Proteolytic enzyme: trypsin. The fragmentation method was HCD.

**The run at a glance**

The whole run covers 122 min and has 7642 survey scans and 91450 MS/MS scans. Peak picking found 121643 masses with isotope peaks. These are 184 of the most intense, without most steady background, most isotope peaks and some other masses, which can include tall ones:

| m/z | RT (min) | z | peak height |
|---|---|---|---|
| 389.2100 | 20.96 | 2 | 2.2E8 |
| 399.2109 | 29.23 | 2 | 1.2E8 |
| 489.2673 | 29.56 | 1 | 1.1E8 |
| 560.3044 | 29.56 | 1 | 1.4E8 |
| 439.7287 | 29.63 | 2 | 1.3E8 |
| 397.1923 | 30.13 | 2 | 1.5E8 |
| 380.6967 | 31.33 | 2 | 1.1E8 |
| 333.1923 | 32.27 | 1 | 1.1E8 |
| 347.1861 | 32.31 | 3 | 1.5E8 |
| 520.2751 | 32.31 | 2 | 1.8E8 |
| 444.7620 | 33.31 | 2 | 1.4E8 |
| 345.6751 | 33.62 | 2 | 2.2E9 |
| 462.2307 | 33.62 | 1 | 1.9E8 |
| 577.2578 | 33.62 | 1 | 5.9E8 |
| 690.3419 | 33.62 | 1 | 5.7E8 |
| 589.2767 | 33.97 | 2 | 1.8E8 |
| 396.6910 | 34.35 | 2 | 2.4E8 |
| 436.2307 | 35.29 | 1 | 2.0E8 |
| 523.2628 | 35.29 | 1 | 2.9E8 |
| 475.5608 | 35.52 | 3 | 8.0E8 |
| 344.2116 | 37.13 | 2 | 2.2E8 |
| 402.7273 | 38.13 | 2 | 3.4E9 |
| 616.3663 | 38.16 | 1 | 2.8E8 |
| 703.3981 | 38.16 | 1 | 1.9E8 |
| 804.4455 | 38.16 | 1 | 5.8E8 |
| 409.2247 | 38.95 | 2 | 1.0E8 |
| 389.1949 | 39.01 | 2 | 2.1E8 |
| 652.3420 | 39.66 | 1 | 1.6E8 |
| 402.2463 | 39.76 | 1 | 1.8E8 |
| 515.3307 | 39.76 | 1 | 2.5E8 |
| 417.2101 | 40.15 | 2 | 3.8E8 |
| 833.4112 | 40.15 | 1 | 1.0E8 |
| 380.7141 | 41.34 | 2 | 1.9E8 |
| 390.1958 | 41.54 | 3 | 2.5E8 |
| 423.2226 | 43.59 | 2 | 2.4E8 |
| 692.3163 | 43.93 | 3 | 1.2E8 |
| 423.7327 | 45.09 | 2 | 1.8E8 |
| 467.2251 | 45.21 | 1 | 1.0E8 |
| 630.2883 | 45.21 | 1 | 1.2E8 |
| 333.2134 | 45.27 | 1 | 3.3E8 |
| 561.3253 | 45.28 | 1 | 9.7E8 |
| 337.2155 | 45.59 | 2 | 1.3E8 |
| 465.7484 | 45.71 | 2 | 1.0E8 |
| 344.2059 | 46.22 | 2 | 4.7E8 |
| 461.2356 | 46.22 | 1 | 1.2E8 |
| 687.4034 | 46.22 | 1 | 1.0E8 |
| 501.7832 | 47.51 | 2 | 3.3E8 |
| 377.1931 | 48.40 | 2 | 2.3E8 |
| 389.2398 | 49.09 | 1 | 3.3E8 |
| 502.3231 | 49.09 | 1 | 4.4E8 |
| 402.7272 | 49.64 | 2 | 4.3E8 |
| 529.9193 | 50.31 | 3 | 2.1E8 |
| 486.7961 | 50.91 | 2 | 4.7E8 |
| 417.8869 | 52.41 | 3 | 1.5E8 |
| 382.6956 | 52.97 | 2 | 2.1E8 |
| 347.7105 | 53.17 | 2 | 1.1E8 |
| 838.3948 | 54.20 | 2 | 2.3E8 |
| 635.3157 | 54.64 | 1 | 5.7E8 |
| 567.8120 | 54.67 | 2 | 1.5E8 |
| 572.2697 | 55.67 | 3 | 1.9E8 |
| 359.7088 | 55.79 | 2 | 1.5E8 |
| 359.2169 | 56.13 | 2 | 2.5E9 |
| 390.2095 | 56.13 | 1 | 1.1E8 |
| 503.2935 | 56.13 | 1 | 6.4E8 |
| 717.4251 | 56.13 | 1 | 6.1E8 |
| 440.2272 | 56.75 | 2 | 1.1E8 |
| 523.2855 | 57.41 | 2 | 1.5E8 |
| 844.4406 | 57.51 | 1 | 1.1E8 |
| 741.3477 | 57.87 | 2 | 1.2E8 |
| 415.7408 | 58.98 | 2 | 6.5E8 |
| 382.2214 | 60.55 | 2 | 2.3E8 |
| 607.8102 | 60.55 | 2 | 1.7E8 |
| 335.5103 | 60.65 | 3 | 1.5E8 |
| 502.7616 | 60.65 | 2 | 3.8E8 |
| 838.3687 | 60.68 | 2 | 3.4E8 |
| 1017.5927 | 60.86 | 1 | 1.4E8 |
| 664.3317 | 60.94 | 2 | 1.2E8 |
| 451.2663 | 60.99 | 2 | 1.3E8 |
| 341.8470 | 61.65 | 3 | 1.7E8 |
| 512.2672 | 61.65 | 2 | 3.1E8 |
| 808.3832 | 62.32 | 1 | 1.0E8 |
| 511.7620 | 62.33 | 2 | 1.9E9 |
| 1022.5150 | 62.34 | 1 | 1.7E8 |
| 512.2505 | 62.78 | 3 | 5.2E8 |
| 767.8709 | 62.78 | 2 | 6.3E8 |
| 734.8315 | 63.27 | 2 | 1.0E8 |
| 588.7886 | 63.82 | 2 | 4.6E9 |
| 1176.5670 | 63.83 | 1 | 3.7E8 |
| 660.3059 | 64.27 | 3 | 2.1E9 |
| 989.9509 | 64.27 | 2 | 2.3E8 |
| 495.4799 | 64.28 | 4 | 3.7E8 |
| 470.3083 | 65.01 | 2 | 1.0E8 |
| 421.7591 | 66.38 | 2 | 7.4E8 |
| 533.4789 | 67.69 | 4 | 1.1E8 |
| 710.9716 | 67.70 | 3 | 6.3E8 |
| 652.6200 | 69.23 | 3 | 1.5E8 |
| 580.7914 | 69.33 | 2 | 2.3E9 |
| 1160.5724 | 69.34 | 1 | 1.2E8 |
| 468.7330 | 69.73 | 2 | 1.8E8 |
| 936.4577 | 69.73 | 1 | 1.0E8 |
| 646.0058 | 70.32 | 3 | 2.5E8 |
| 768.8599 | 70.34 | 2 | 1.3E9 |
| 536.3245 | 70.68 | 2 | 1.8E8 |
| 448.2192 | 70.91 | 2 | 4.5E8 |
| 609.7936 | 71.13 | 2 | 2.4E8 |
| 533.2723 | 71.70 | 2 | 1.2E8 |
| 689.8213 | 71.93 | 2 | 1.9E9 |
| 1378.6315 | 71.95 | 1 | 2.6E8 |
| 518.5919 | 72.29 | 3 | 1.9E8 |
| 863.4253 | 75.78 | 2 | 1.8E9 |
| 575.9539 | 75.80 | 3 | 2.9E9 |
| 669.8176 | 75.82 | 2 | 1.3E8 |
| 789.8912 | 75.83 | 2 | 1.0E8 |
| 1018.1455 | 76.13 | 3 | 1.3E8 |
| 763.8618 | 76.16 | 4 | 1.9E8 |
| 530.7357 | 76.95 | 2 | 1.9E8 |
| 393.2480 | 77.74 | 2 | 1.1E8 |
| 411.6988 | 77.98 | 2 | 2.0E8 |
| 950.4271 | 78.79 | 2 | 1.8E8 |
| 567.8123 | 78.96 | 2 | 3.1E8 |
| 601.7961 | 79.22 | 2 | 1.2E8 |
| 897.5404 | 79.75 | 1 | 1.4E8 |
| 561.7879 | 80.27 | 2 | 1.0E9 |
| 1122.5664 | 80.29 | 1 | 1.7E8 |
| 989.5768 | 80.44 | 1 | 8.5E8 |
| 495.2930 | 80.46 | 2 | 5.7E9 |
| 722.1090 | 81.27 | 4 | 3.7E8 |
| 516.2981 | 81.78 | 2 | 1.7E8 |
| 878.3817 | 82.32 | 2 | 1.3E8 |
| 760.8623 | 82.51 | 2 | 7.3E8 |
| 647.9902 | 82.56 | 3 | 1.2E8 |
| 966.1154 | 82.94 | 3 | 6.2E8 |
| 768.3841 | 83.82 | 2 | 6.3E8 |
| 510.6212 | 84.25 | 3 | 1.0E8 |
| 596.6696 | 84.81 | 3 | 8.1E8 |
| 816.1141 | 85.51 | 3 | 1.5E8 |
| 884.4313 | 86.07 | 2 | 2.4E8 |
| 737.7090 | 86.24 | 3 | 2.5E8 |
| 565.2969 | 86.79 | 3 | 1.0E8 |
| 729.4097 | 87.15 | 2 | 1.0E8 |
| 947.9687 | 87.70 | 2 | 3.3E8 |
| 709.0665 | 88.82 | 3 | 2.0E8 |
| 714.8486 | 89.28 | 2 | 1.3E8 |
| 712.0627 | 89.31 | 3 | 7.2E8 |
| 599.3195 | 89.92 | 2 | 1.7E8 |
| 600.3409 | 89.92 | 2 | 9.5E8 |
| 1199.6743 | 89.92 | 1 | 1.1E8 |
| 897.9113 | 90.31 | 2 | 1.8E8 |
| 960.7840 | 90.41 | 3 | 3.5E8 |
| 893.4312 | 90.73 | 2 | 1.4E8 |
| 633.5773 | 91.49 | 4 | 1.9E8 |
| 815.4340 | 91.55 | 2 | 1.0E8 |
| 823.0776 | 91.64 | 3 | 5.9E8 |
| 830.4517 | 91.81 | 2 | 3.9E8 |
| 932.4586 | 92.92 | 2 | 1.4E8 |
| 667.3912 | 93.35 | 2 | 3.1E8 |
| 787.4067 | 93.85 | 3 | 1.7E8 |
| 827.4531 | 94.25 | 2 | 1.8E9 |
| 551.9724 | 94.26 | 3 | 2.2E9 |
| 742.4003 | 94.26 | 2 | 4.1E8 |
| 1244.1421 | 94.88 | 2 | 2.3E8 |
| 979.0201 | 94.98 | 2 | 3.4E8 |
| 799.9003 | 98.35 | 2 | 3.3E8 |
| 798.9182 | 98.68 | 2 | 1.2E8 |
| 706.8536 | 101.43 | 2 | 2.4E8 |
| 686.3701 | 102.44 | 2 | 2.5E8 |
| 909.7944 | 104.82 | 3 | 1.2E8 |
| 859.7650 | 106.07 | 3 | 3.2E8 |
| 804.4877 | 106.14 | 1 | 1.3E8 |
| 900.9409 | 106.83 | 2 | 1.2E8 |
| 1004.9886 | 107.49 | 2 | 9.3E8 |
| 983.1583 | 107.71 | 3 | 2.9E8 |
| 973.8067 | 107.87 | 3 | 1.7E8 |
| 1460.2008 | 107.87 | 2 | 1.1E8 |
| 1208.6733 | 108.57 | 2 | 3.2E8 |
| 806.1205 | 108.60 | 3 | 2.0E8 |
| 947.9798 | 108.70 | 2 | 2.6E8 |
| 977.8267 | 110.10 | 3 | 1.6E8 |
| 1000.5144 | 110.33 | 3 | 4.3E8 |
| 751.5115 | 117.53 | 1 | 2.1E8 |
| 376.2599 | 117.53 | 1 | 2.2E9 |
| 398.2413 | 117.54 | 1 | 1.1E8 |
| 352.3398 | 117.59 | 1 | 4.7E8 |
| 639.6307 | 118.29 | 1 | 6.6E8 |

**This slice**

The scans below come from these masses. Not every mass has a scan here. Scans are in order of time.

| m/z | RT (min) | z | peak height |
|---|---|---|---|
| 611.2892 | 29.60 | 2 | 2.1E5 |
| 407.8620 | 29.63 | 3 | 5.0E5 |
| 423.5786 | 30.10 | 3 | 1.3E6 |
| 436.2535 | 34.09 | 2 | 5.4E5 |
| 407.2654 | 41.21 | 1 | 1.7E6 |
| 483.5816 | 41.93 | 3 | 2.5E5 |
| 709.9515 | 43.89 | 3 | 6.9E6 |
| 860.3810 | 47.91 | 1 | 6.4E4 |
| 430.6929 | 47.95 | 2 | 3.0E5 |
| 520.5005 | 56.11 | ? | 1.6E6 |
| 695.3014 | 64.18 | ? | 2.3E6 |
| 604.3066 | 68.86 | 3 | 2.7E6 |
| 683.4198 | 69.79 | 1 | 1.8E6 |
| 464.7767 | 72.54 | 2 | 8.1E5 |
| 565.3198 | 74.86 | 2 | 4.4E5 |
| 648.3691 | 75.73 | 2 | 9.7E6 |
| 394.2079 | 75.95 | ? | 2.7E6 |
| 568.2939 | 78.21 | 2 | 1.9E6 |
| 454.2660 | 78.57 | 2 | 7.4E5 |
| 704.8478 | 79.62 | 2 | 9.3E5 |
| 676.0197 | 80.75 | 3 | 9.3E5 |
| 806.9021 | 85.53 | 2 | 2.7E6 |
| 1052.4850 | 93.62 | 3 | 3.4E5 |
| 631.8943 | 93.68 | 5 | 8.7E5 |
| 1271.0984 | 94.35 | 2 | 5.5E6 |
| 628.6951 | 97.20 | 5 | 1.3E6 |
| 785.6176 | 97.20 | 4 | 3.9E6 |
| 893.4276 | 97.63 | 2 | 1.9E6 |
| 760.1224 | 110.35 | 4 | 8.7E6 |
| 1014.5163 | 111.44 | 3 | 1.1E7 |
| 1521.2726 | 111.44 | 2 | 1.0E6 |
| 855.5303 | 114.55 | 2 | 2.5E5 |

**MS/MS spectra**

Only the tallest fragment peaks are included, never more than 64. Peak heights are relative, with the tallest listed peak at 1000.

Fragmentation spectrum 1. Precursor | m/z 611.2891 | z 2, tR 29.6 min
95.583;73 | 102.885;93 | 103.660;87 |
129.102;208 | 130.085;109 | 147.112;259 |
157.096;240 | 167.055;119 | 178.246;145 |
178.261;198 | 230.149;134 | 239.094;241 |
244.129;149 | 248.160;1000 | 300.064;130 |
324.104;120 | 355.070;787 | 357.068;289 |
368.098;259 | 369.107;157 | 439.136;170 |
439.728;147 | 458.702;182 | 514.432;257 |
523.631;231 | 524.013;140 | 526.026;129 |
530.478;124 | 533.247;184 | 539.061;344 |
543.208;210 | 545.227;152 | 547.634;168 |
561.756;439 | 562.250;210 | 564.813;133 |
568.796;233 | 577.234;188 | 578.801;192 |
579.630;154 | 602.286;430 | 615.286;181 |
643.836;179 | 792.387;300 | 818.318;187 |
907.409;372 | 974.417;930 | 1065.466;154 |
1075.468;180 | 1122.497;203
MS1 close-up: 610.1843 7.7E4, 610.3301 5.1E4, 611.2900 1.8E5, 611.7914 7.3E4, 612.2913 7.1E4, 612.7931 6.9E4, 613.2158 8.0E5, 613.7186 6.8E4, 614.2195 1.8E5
Ranked matches: {"VGSADTGRDDTK": "99%"}
Ions assigned: 147.112 y1 +K, 248.160 y2 +T, 792.387 y7, 907.409 y8 +D, 1065.466 y10 +SA, 533.247 y10^2, 1122.497 y11 +G, 561.756 y11^2, 157.096 b2 +VG, 244.129 b3 +S, 974.417 b10, 1075.468 b11 +T, 130.085 y1-NH3, 230.149 y2-H2O, 129.102 a2, 602.286 precursor-H2O^2

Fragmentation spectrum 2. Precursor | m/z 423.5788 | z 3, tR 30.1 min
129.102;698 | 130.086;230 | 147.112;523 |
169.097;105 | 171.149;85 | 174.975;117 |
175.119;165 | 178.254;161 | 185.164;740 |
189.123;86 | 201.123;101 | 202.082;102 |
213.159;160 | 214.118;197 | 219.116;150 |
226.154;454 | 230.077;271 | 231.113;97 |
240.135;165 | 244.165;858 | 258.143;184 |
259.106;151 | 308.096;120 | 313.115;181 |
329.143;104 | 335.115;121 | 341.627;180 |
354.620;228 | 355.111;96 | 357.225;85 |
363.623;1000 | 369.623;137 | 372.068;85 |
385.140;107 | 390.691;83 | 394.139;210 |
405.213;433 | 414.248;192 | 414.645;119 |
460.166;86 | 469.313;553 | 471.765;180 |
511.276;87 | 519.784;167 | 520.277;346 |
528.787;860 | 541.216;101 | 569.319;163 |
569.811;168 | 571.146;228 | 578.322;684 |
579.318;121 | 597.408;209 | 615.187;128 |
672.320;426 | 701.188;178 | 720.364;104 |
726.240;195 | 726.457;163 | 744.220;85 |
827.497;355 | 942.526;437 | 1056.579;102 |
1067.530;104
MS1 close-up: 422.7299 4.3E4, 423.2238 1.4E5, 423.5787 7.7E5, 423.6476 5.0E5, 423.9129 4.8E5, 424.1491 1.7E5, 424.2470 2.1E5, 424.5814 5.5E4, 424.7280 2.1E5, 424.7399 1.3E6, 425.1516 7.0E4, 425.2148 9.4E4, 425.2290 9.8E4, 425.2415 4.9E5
Ranked matches: {"IVNDTEKPKPK": "99%"}
Ions assigned: 147.112 y1 +K, 244.165 y2 +P, 469.313 y4 +PK, 597.408 y5 +K, 726.457 y6 +E, 827.497 y7 +T, 942.526 y8 +D, 471.765 y8^2, 528.787 y9^2 +N, 578.322 y10^2 +V, 213.159 b2 +IV, 672.320 b6, 129.102 y1-H2O, 130.086 y1-NH3, 226.154 y2-H2O, 519.784 y9-H2O^2, 520.277 y9-NH3^2, 569.319 y10-H2O^2, 569.811 y10-NH3^2, 185.164 a2, 202.082 internal-ND-CO, 214.118 internal-VN, 230.077 internal-ND, 240.135 internal-EK-H2O, 258.143 internal-EK, 329.143 internal-VND, 460.166 internal-NDTE

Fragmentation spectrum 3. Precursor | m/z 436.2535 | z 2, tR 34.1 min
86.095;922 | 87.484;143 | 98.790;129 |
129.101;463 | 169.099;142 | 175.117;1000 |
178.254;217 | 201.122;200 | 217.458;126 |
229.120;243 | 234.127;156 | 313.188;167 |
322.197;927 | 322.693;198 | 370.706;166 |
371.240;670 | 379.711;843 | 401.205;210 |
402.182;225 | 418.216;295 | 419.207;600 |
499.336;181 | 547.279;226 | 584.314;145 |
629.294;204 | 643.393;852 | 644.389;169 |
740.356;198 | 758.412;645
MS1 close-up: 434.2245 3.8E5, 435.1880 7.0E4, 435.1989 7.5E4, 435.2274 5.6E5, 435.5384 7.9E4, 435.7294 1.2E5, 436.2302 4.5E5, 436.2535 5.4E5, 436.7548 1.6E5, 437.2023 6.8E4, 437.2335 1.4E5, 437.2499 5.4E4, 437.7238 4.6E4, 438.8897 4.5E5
Ranked matches: {"LDGSKPVR": "95%"}
Ions assigned: 175.117 y1 +R, 371.240 y3 +PV, 499.336 y4 +K, 643.393 y6 +GS, 322.197 y6^2, 758.412 y7 +D, 379.711 y7^2, 229.120 b2 +LD, 313.188 y6-H2O^2, 370.706 y7-H2O^2, 201.122 a2, 86.095 imm L/I

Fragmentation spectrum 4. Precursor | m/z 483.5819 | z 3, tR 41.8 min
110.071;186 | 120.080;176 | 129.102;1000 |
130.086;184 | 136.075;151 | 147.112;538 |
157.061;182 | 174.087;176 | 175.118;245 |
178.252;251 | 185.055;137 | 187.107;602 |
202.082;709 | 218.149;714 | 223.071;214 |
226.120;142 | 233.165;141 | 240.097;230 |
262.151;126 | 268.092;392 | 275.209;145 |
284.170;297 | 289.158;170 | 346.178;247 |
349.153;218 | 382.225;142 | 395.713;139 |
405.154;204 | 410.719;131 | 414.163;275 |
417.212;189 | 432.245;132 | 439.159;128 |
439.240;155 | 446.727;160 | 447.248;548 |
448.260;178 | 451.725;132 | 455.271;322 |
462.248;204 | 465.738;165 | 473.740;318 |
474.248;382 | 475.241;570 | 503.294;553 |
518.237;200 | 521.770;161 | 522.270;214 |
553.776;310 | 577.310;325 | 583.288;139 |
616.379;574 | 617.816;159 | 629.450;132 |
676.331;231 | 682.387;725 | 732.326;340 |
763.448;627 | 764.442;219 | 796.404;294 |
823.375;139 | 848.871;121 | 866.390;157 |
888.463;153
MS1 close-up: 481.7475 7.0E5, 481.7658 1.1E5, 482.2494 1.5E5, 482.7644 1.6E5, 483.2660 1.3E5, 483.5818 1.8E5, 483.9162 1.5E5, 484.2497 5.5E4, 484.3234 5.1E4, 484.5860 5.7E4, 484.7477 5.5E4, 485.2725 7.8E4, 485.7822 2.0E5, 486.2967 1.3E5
Ranked matches: {"DVKPHNVM[Oxidation]IDHK": "99%"}
Ions assigned: 147.112 y1 +K, 284.170 y2 +H, 553.776 y9^2, 617.816 y10^2 +K, 577.310 b5, 289.158 b5^2, 346.178 b6^2 +N, 395.713 b7^2 +V, 583.288 b10^2 +M[Oxidation]ID, 129.102 y1-H2O, 130.086 y1-NH3, 187.107 a2, 462.248 precursor-CH4SO^3, 110.071 imm H

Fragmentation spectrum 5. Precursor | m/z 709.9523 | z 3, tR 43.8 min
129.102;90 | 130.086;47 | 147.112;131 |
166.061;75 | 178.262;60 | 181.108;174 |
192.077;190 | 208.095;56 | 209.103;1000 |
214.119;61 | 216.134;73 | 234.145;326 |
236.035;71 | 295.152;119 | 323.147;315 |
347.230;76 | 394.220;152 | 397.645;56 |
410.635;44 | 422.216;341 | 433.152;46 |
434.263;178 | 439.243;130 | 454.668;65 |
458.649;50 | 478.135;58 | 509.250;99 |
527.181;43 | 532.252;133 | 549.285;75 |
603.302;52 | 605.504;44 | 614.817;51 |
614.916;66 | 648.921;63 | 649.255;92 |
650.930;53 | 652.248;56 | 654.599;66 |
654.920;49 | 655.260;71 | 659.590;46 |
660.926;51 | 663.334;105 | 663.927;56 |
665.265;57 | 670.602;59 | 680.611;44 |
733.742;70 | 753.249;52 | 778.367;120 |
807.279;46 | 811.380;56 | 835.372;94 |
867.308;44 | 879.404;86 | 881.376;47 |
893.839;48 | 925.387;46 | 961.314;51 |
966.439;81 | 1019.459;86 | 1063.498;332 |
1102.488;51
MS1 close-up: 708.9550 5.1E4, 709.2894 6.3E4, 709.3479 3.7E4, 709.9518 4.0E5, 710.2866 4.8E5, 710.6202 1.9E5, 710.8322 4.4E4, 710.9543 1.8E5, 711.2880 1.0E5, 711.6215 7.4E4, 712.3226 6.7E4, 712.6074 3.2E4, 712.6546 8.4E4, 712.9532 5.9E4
Ranked matches: none found

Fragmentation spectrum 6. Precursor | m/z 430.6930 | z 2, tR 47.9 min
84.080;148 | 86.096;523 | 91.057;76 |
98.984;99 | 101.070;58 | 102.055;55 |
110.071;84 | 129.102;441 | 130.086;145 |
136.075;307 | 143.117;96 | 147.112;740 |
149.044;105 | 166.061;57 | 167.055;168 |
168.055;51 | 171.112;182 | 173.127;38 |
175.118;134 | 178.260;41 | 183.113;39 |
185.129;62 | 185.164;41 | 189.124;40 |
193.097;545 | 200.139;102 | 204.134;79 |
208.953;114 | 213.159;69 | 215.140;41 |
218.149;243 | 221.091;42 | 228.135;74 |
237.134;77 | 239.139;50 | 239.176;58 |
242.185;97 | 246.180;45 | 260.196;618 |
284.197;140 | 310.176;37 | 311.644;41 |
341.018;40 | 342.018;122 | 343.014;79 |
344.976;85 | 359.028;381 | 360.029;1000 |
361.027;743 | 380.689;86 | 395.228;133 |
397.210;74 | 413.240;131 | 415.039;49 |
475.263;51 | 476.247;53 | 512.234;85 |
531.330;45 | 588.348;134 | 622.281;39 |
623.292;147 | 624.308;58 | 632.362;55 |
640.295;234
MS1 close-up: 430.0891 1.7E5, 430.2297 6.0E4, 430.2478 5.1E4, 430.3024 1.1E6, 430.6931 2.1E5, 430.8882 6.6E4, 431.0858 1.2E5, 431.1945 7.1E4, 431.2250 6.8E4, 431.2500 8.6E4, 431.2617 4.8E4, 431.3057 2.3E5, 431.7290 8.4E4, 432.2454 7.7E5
Ranked matches: {"GYQDSYK": "99%"}
Ions assigned: 147.112 y1 +K, 310.176 y2 +Y, 397.210 y3 +S, 512.234 y4 +D, 640.295 y5 +Q, 221.091 b2 +GY, 129.102 y1-H2O, 130.086 y1-NH3, 622.281 y5-H2O, 311.644 y5-H2O^2, 193.097 a2, 84.080 imm K-NH3, 101.070 imm Q, 136.075 imm Y

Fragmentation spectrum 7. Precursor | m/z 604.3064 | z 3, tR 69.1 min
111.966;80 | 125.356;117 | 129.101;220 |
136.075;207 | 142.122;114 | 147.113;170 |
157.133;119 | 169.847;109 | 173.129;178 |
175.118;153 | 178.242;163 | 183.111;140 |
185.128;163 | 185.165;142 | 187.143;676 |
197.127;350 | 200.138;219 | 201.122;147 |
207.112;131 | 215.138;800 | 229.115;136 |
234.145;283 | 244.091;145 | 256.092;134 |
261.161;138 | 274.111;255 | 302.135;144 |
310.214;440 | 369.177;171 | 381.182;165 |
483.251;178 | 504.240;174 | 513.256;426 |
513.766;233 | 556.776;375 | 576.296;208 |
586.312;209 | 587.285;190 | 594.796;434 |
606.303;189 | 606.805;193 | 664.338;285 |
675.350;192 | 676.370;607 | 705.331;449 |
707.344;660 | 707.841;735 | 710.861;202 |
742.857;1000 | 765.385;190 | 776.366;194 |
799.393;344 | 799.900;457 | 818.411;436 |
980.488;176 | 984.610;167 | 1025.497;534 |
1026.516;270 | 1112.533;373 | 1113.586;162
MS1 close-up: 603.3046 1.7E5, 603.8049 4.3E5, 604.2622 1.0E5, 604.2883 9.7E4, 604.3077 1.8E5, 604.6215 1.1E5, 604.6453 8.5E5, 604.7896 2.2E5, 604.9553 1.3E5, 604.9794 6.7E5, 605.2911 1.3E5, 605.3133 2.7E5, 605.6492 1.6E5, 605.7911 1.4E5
Ranked matches: no reliable match

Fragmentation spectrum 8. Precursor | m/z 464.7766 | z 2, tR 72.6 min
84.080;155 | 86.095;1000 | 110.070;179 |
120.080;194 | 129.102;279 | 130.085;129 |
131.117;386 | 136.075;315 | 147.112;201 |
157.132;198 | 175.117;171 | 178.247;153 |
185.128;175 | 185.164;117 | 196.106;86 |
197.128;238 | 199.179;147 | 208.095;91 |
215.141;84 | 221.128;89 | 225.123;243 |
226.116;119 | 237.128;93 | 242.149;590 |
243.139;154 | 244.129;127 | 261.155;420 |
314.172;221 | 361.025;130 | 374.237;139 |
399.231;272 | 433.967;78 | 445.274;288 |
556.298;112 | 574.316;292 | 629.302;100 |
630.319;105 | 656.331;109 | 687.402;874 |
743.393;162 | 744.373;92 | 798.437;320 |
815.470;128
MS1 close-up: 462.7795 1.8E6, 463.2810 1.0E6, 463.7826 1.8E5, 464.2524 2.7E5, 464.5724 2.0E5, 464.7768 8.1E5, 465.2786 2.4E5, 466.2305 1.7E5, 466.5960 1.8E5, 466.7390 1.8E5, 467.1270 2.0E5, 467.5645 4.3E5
Ranked matches: {"LQLEALNK": "99%"}
Ions assigned: 147.112 y1 +K, 261.155 y2 +N, 374.237 y3 +L, 445.274 y4 +A, 574.316 y5 +E, 687.402 y6 +L, 242.149 b2 +LQ, 129.102 y1-H2O, 130.085 y1-NH3, 244.129 y2-NH3, 798.437 y7-NH3, 399.231 y7-H2O^2, 225.123 b2-NH3, 157.132 internal-AL-CO, 185.128 internal-AL, 314.172 internal-LEA, 84.080 imm K-NH3, 86.095 imm L/I

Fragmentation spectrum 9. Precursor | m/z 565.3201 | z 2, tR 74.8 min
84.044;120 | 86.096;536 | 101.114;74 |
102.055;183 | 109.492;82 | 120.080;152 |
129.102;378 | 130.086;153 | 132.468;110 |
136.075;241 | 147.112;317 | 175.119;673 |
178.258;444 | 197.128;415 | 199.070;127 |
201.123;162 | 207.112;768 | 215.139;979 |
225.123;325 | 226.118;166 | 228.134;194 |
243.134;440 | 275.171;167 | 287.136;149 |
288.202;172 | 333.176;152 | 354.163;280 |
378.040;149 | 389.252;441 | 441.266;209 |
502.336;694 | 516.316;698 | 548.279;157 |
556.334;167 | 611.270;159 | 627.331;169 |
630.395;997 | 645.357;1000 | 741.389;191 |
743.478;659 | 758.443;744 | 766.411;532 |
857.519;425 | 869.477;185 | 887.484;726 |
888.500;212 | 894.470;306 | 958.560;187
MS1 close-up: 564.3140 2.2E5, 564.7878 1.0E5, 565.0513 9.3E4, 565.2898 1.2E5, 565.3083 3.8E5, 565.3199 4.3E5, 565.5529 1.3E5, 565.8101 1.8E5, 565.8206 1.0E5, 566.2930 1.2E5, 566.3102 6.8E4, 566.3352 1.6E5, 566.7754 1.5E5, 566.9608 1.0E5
Ranked matches: {"GNTNLQITLR": "99%"}
Ions assigned: 175.119 y1 +R, 288.202 y2 +L, 389.252 y3 +T, 502.336 y4 +I, 630.395 y5 +Q, 743.478 y6 +L, 857.519 y7 +N, 958.560 y8 +T, 741.389 b7, 611.270 b6-NH3, 84.044 imm Q-NH3, 86.096 imm L/I

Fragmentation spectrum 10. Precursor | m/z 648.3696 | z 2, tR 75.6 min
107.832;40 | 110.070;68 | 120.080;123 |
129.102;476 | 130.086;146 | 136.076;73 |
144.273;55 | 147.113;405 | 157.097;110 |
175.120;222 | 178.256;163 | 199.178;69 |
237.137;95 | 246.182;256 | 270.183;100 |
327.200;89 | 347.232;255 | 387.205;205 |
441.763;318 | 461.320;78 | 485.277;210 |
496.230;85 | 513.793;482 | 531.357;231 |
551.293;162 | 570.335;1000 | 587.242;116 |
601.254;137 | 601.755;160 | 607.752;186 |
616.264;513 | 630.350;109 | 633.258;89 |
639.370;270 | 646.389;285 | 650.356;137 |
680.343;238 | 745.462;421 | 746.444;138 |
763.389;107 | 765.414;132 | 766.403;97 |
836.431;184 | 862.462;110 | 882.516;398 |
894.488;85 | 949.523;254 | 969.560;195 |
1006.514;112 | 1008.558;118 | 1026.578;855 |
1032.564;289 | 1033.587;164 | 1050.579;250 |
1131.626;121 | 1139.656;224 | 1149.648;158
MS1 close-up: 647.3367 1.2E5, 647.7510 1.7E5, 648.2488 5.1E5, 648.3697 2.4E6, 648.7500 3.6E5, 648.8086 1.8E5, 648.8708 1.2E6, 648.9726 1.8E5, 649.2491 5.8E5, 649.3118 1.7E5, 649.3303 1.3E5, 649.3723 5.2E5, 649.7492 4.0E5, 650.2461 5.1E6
Ranked matches: {"GVIGSHVDALTVK": "99%"}
Ions assigned: 147.113 y1 +K, 246.182 y2 +V, 347.232 y3 +T, 531.357 y5 +AL, 646.389 y6 +D, 745.462 y7 +V, 882.516 y8 +H, 441.763 y8^2, 969.560 y9 +S, 485.277 y9^2, 1026.578 y10 +G, 513.793 y10^2, 1139.656 y11 +I, 570.335 y11^2, 157.097 b2 +GV, 270.183 b3 +I, 327.200 b4 +G, 551.293 b6 +SH, 650.356 b7 +V, 836.431 b9 +DA, 949.523 b10 +L, 1050.579 b11 +T, 1149.648 b12 +V, 130.086 y1-NH3, 1008.558 y10-H2O, 1032.564 b11-H2O, 1131.626 b12-H2O, 129.102 a2, 639.370 precursor-H2O^2, 237.137 internal-HV, 110.070 imm H

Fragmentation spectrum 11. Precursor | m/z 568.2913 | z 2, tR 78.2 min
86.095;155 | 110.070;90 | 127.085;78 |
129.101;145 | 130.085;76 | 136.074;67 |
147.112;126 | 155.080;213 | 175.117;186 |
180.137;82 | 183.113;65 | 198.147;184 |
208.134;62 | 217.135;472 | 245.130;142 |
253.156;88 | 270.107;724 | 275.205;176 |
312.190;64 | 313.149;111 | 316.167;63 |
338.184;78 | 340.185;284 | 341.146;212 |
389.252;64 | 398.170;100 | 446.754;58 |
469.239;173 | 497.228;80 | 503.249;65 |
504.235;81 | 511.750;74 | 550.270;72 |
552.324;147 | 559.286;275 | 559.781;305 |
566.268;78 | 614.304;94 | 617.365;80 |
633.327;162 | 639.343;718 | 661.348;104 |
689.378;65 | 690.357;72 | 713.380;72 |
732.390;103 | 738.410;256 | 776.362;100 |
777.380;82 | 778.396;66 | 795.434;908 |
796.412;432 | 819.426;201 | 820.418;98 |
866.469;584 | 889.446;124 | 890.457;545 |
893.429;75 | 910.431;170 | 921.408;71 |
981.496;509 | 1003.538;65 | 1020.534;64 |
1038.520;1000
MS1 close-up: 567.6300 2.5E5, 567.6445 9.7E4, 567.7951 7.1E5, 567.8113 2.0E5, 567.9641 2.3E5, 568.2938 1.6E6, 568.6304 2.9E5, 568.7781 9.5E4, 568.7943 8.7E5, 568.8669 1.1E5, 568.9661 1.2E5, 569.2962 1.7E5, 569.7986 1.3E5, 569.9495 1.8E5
Ranked matches: {"PGDAGVSYLTR": "99%"}
Ions assigned: 175.117 y1 +R, 389.252 y3 +LT, 552.324 y4 +Y, 639.343 y5 +S, 738.410 y6 +V, 795.434 y7 +G, 866.469 y8 +A, 981.496 y9 +D, 1038.520 y10 +G, 155.080 b2 +PG, 270.107 b3 +D, 341.146 b4 +A, 398.170 b5 +G, 497.228 b6 +V, 778.396 y7-NH3, 566.268 b7-H2O, 127.085 a2, 313.149 a4, 469.239 a6, 559.286 precursor-H2O^2, 559.781 precursor-NH3^2, 86.095 imm L/I, 136.074 imm Y

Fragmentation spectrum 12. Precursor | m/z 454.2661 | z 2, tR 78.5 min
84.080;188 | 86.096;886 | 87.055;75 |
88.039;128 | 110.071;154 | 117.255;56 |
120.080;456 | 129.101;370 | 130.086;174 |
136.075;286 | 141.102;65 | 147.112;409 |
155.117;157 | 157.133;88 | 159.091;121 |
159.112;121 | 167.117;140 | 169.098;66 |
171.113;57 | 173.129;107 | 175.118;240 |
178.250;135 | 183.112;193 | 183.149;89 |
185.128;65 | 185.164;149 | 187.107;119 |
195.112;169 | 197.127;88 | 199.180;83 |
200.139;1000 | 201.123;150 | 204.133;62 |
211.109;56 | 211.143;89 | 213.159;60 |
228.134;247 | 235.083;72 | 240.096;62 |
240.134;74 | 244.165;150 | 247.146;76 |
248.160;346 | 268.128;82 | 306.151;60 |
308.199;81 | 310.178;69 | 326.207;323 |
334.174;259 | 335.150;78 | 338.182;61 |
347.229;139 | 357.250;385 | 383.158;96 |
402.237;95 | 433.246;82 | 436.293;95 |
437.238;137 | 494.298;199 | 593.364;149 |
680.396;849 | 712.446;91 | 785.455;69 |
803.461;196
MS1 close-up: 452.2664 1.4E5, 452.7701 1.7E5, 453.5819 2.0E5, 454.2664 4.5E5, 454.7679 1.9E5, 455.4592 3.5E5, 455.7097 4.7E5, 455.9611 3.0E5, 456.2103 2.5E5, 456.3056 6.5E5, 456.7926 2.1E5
Ranked matches: {"NLSVFVTK": "99%"}
Ions assigned: 147.112 y1 +K, 248.160 y2 +T, 347.229 y3 +V, 494.298 y4 +F, 593.364 y5 +V, 680.396 y6 +S, 228.134 b2 +NL, 129.101 y1-H2O, 130.086 y1-NH3, 211.109 b2-NH3, 87.055 a1, 200.139 a2, 159.112 internal-SV-CO, 169.098 internal-SV-H2O, 173.129 internal-LS-CO, 183.112 internal-LS-H2O, 187.107 internal-SV, 201.123 internal-LS, 247.146 internal-VF, 334.174 internal-SVF, 433.246 internal-SVFV, 84.080 imm K-NH3, 86.096 imm L/I, 120.080 imm F

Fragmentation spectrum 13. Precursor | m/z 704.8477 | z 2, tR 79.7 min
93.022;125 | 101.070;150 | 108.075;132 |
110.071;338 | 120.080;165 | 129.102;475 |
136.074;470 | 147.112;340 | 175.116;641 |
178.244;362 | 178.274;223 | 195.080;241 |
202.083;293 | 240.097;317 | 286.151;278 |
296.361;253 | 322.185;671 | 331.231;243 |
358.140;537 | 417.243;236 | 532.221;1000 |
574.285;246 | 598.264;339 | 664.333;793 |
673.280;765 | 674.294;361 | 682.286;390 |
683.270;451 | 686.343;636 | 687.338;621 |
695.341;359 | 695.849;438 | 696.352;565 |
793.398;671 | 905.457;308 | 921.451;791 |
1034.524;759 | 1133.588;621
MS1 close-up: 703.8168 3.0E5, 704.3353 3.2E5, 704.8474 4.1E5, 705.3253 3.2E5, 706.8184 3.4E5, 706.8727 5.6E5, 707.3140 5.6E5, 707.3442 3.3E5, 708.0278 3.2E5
Ranked matches: {"QM[Oxidation]VIQEVQDFR": "99%"}
Ions assigned: 175.116 y1 +R, 322.185 y2 +F, 664.333 y5 +VQD, 793.398 y6 +E, 921.451 y7 +Q, 1034.524 y8 +I, 1133.588 y9 +V, 358.140 b3-NH3, 101.070 a1, 695.849 precursor-H2O^2, 120.080 imm F, 696.352 precursor-H2O^2 13C

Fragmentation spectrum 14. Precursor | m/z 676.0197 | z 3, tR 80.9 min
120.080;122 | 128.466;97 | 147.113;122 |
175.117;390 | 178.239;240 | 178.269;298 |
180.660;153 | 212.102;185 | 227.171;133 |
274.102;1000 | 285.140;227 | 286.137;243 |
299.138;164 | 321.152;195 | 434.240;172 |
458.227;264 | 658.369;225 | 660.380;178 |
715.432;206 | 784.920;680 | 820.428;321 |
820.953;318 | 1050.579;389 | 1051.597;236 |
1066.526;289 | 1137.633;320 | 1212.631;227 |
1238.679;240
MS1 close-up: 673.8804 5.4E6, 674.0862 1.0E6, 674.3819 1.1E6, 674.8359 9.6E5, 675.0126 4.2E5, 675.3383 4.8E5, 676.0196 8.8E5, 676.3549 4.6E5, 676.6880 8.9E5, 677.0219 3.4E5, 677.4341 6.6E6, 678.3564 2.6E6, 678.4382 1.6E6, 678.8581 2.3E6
Ranked matches: {"TGDLAGTATTSSFTEAVIKR": "90%"}
Ions assigned: 175.117 y1 +R, 1050.579 y9, 1137.633 y10 +S, 1238.679 y11 +T, 784.920 y15^2, 820.428 y16^2 +A, 274.102 b3 +TGD, 458.227 b5 +LA, 286.137 internal-GDL, 120.080 imm F

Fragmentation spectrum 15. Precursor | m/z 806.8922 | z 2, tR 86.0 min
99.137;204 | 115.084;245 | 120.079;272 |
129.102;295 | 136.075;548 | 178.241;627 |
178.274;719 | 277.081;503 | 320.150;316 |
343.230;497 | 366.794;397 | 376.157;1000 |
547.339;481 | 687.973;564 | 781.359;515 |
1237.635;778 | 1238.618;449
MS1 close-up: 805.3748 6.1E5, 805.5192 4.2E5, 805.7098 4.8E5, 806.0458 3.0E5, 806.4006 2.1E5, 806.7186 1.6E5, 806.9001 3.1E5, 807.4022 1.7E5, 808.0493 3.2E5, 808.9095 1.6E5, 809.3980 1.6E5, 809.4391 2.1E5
Ranked matches: {"M[Oxidation]EVIELTGYVAEDK": "50%"}
Ions assigned: 781.359 y7, 1237.635 y11, 277.081 b2 +M[Oxidation]E, 376.157 b3 +V, 129.102 y1-H2O, 136.075 imm Y

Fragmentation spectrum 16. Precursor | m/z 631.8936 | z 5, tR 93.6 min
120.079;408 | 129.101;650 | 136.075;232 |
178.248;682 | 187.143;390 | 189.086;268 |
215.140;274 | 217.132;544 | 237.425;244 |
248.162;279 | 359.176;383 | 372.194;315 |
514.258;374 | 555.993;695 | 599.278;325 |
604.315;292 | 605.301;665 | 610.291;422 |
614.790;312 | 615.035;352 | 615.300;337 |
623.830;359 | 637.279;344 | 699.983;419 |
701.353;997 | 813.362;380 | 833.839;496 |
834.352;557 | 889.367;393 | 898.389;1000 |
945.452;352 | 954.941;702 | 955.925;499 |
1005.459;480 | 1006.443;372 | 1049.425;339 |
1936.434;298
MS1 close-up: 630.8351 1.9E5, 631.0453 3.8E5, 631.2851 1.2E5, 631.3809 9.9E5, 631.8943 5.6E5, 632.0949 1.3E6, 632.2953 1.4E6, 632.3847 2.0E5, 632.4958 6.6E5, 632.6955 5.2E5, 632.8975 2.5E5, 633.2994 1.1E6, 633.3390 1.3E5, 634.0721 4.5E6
Ranked matches: {"LKDWSAPFNSTIEM[Oxidation]TFHESQEFHETK": "60%"}
Ions assigned: 248.162 y2 +TK, 514.258 y4 +HE, 1005.459 y8, 898.389 y14^2, 954.941 y15^2 +I, 701.353 b6, 129.101 y1-H2O, 889.367 y14-H2O^2, 615.300 b11-H2O^2, 120.079 imm F

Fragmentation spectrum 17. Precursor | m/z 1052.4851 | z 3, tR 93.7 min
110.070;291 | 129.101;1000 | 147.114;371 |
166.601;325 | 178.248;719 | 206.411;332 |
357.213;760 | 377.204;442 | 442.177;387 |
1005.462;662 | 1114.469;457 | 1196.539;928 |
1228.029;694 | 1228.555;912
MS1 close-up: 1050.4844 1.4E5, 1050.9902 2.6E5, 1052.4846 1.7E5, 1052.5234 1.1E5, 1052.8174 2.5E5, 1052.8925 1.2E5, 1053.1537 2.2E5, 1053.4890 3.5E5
Ranked matches: {"LKDWSAPFNSTIEM[Oxidation]TFHESQEFHETK": "60%"}
Ions assigned: 147.114 y1 +K, 377.204 y3 +ET, 1005.462 y8, 1228.029 y20^2, 357.213 b3 +LKD, 129.101 y1-H2O, 110.070 imm H

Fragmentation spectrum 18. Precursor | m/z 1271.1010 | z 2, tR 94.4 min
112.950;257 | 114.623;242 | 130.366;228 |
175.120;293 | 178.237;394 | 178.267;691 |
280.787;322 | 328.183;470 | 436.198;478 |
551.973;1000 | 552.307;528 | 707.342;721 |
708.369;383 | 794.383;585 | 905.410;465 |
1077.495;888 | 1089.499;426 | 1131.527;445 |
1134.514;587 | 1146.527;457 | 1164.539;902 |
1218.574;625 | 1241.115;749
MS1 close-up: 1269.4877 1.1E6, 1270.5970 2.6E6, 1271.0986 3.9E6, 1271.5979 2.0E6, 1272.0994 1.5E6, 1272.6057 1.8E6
Ranked matches: no peptide assigned

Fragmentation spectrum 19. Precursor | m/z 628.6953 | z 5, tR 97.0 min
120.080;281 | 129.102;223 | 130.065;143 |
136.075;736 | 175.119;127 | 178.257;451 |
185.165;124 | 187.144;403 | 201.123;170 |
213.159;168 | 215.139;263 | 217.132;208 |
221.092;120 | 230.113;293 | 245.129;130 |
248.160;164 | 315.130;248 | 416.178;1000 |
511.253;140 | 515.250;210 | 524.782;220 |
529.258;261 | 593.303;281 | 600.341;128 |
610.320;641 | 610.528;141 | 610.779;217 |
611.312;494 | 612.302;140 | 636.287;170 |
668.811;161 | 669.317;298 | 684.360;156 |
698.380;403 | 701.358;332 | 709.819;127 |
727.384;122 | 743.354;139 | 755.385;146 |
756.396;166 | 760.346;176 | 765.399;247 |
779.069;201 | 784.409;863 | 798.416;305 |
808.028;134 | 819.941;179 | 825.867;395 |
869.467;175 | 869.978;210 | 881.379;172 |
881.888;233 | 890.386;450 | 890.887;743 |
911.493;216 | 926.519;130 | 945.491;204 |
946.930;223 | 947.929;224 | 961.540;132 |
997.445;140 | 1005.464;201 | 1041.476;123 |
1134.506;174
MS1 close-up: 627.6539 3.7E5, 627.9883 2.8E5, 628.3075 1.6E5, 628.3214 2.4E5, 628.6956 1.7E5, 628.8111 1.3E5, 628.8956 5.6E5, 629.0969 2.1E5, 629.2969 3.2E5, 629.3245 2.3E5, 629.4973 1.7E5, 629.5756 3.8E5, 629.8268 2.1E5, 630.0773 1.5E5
Ranked matches: {"LKDWSAPFNSTIEMTFHESQEFHETK": "99%"}
Ions assigned: 248.160 y2 +TK, 1005.464 y8, 1134.506 y9 +E, 636.287 y10^2 +H, 709.819 y11^2 +F, 760.346 y12^2 +T, 825.867 y13^2 +M, 890.386 y14^2 +E, 946.930 y15^2 +I, 997.445 y16^2 +T, 701.358 b6, 798.416 b7 +P, 945.491 b8 +F, 669.317 b17^3, 129.102 y1-H2O, 881.379 y14-H2O^2, 120.080 imm F, 881.888 y14-H2O^2 13C, 890.887 y14^2 13C

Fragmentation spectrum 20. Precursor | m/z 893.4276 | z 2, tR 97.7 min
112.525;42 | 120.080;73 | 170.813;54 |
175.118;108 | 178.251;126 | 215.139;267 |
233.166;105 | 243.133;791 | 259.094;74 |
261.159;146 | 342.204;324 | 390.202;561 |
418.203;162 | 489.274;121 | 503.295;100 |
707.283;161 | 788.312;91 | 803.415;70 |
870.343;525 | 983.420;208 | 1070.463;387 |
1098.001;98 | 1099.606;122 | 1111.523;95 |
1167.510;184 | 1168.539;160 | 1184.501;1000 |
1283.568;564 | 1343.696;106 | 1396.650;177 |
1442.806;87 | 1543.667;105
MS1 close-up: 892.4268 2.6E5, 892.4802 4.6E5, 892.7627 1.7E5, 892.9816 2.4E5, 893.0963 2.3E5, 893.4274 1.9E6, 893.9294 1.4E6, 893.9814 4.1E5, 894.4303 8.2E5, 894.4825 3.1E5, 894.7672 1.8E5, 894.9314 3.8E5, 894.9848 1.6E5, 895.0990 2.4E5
Ranked matches: {"LEFLVNSIYC[+71.0371]DENR": "90%"}
Ions assigned: 175.118 y1 +R, 418.203 y3 +EN, 707.283 y5 +C[+71.0371]D, 870.343 y6 +Y, 983.420 y7 +I, 1070.463 y8 +S, 1184.501 y9 +N, 1283.568 y10 +V, 1396.650 y11 +L, 243.133 b2 +LE, 390.202 b3 +F, 215.139 a2, 233.166 internal-FL-CO, 261.159 internal-FL, 489.274 internal-EFLV, 120.080 imm F

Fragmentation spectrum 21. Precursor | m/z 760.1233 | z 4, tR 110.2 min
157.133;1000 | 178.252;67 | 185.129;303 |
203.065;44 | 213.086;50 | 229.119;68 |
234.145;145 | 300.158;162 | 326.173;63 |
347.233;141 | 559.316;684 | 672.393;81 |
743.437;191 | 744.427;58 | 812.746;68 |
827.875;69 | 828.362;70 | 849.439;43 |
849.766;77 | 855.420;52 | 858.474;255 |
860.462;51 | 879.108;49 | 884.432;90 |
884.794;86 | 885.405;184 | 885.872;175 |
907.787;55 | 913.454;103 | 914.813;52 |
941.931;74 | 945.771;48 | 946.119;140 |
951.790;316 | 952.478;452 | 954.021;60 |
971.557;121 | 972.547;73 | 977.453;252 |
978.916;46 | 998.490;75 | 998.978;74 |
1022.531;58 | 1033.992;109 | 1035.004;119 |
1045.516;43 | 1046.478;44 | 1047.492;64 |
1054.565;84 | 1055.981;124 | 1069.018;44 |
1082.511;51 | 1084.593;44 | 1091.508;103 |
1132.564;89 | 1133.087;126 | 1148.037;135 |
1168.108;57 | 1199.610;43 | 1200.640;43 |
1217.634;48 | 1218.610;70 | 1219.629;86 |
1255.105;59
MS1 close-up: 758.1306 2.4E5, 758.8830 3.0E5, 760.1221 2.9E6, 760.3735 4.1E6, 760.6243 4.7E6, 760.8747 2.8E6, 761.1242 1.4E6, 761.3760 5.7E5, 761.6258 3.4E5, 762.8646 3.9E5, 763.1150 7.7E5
Ranked matches: {"AIDSSQTAGYHVDLTIQDLLDAIPDISK and a potassium ion in place of a proton (+37.956 Da), position not fixed by the fragments": "40%"}
Ions assigned: 234.145 y2 +SK, 347.233 y3 +I, 559.316 y5 +PD, 672.393 y6 +I, 743.437 y7 +A, 858.474 y8 +D, 971.557 y9 +L, 1022.531 y18^2, 1132.564 y20^2 +GY, 1168.108 y21^2 +A, 1218.610 y22^2 +T, 812.746 y22^3, 855.420 y23^3 +Q, 884.432 y24^3 +S, 913.454 y25^3 +S, 951.790 y26^3 +D, 185.129 b2 +AI, 300.158 b3 +D, 977.453 b18^2, 1033.992 b19^2 +L, 1148.037 b21^2 +LD, 157.133 a2, 213.086 internal-PD, 229.119 internal-ID, 326.173 internal-IPD

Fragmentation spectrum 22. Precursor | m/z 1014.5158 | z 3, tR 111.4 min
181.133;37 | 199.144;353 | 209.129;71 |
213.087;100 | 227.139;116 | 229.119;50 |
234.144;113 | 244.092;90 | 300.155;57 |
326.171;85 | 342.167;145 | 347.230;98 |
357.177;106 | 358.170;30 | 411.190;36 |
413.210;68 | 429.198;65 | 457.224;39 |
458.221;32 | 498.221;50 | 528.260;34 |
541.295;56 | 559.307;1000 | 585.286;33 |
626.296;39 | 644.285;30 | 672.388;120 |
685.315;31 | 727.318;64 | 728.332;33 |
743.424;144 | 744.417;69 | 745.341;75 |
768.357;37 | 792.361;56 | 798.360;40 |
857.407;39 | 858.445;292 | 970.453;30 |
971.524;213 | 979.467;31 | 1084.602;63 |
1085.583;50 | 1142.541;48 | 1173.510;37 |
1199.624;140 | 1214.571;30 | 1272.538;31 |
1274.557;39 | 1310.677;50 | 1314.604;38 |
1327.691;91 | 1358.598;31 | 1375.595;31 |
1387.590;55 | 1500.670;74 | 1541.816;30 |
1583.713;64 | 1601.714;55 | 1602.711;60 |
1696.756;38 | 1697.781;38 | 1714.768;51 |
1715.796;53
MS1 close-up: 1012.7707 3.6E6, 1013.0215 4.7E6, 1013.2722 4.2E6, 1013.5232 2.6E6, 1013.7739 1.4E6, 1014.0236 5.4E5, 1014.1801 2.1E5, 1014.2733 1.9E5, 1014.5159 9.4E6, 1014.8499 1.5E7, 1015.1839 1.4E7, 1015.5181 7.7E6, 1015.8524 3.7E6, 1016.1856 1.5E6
Ranked matches: {"[Acetyl]-AIDSSQTAGYHVDLTIQDLLDAIPDISK": "85%"}
Ions assigned: 234.144 y2 +SK, 347.230 y3 +I, 559.307 y5 +PD, 672.388 y6 +I, 743.424 y7 +A, 858.445 y8 +D, 971.524 y9 +L, 1084.602 y10 +L, 1327.691 y12 +QD, 1541.816 y14 +TI, 1199.624 y22^2, 227.139 b2 +[Acetyl]-AI, 342.167 b3 +D, 429.198 b4 +S, 644.285 b6 +SQ, 745.341 b7 +T, 1173.510 b11, 1387.590 b13 +VD, 1500.670 b14 +L, 1601.714 b15 +T, 979.467 b18^2 +IQD, 541.295 y5-H2O, 1310.677 y12-NH3, 209.129 b2-H2O, 411.190 b4-H2O, 498.221 b5-H2O, 727.318 b7-H2O, 798.360 b8-H2O, 685.315 b13-H2O^2, 1583.713 b15-H2O, 792.361 b15-H2O^2, 1697.781 b16-NH3, 970.453 b18-H2O^2, 199.144 a2, 213.087 internal-PD, 229.119 internal-ID, 244.092 internal-QD, 300.155 internal-LDA, 326.171 internal-IPD, 357.177 internal-IQD, 358.170 internal-QTAG, 457.224 internal-DLLD, 458.221 internal-TIQD, 1602.711 b15 13C

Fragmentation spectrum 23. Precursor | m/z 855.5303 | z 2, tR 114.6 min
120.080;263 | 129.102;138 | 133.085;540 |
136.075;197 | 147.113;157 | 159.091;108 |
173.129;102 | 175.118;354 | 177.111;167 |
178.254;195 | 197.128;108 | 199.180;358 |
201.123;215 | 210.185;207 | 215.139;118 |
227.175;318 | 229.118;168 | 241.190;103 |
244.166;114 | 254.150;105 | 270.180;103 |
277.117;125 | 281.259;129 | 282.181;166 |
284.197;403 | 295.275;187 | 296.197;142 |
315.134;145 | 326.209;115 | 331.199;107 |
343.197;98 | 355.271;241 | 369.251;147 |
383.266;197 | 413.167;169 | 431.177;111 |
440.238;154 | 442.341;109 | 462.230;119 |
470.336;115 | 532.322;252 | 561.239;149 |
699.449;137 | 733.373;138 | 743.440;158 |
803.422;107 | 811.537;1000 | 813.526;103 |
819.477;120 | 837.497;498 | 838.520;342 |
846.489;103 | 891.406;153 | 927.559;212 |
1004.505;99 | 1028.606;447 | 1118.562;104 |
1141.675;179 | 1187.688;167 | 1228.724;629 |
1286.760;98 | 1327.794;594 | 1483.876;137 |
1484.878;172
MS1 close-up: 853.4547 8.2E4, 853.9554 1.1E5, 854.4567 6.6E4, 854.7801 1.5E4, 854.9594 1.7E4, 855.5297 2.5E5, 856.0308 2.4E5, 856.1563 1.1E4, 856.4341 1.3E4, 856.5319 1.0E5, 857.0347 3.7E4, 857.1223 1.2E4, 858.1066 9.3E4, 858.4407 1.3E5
Ranked matches: {"LIGVVSLTDIINLLAR": "99%"}
Ions assigned: 175.118 y1 +R, 699.449 y6, 927.559 y8 +DI, 1028.606 y9 +T, 1228.724 y11 +SL, 1327.794 y12 +V, 1483.876 y14 +GV, 227.175 b2 +LI, 284.197 b3 +G, 383.266 b4 +V, 199.180 a2, 355.271 a4, 270.180 internal-IGV, 343.197 internal-GVVS, 369.251 internal-IGVV, 1484.878 y14 13C

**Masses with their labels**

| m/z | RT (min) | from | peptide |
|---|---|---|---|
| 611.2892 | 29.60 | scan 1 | VGSADTGRDDTK |
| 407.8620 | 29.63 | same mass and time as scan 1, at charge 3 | VGSADTGRDDTK |
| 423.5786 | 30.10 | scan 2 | IVNDTEKPKPK |
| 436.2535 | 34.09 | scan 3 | LDGSKPVR |
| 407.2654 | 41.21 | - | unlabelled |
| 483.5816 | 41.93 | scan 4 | DVKPHNVM[Oxidation]IDHK |
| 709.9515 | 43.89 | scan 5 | unlabelled |
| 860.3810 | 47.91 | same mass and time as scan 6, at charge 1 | GYQDSYK |
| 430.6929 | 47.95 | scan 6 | GYQDSYK |
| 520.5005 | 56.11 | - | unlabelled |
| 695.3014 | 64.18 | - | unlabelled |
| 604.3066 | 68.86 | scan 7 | unlabelled |
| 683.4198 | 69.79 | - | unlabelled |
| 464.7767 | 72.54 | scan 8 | LQLEALNK |
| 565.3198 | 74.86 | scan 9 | GNTNLQITLR |
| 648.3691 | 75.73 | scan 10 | GVIGSHVDALTVK |
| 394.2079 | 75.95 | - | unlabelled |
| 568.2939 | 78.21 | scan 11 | PGDAGVSYLTR |
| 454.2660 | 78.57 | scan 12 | NLSVFVTK |
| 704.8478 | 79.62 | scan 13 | QM[Oxidation]VIQEVQDFR |
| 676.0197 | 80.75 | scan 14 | TGDLAGTATTSSFTEAVIKR |
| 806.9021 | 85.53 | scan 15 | M[Oxidation]EVIELTGYVAEDK (uncertain) |
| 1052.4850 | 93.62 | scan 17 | LKDWSAPFNSTIEM[Oxidation]TFHESQEFHETK (uncertain) |
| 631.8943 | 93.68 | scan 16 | LKDWSAPFNSTIEM[Oxidation]TFHESQEFHETK (uncertain) |
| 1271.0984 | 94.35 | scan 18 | unlabelled |
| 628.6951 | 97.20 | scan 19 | LKDWSAPFNSTIEMTFHESQEFHETK |
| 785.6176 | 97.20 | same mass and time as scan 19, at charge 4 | LKDWSAPFNSTIEMTFHESQEFHETK |
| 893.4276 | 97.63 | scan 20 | LEFLVNSIYC[+71.0371]DENR |
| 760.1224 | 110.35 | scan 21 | AIDSSQTAGYHVDLTIQDLLDAIPDISK with a potassium ion in place of a proton (+37.956 Da) (unlocalised) (only a guess) |
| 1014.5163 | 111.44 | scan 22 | [Acetyl]-AIDSSQTAGYHVDLTIQDLLDAIPDISK |
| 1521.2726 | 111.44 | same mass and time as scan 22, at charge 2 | [Acetyl]-AIDSSQTAGYHVDLTIQDLLDAIPDISK |
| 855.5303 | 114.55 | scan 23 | LIGVVSLTDIINLLAR |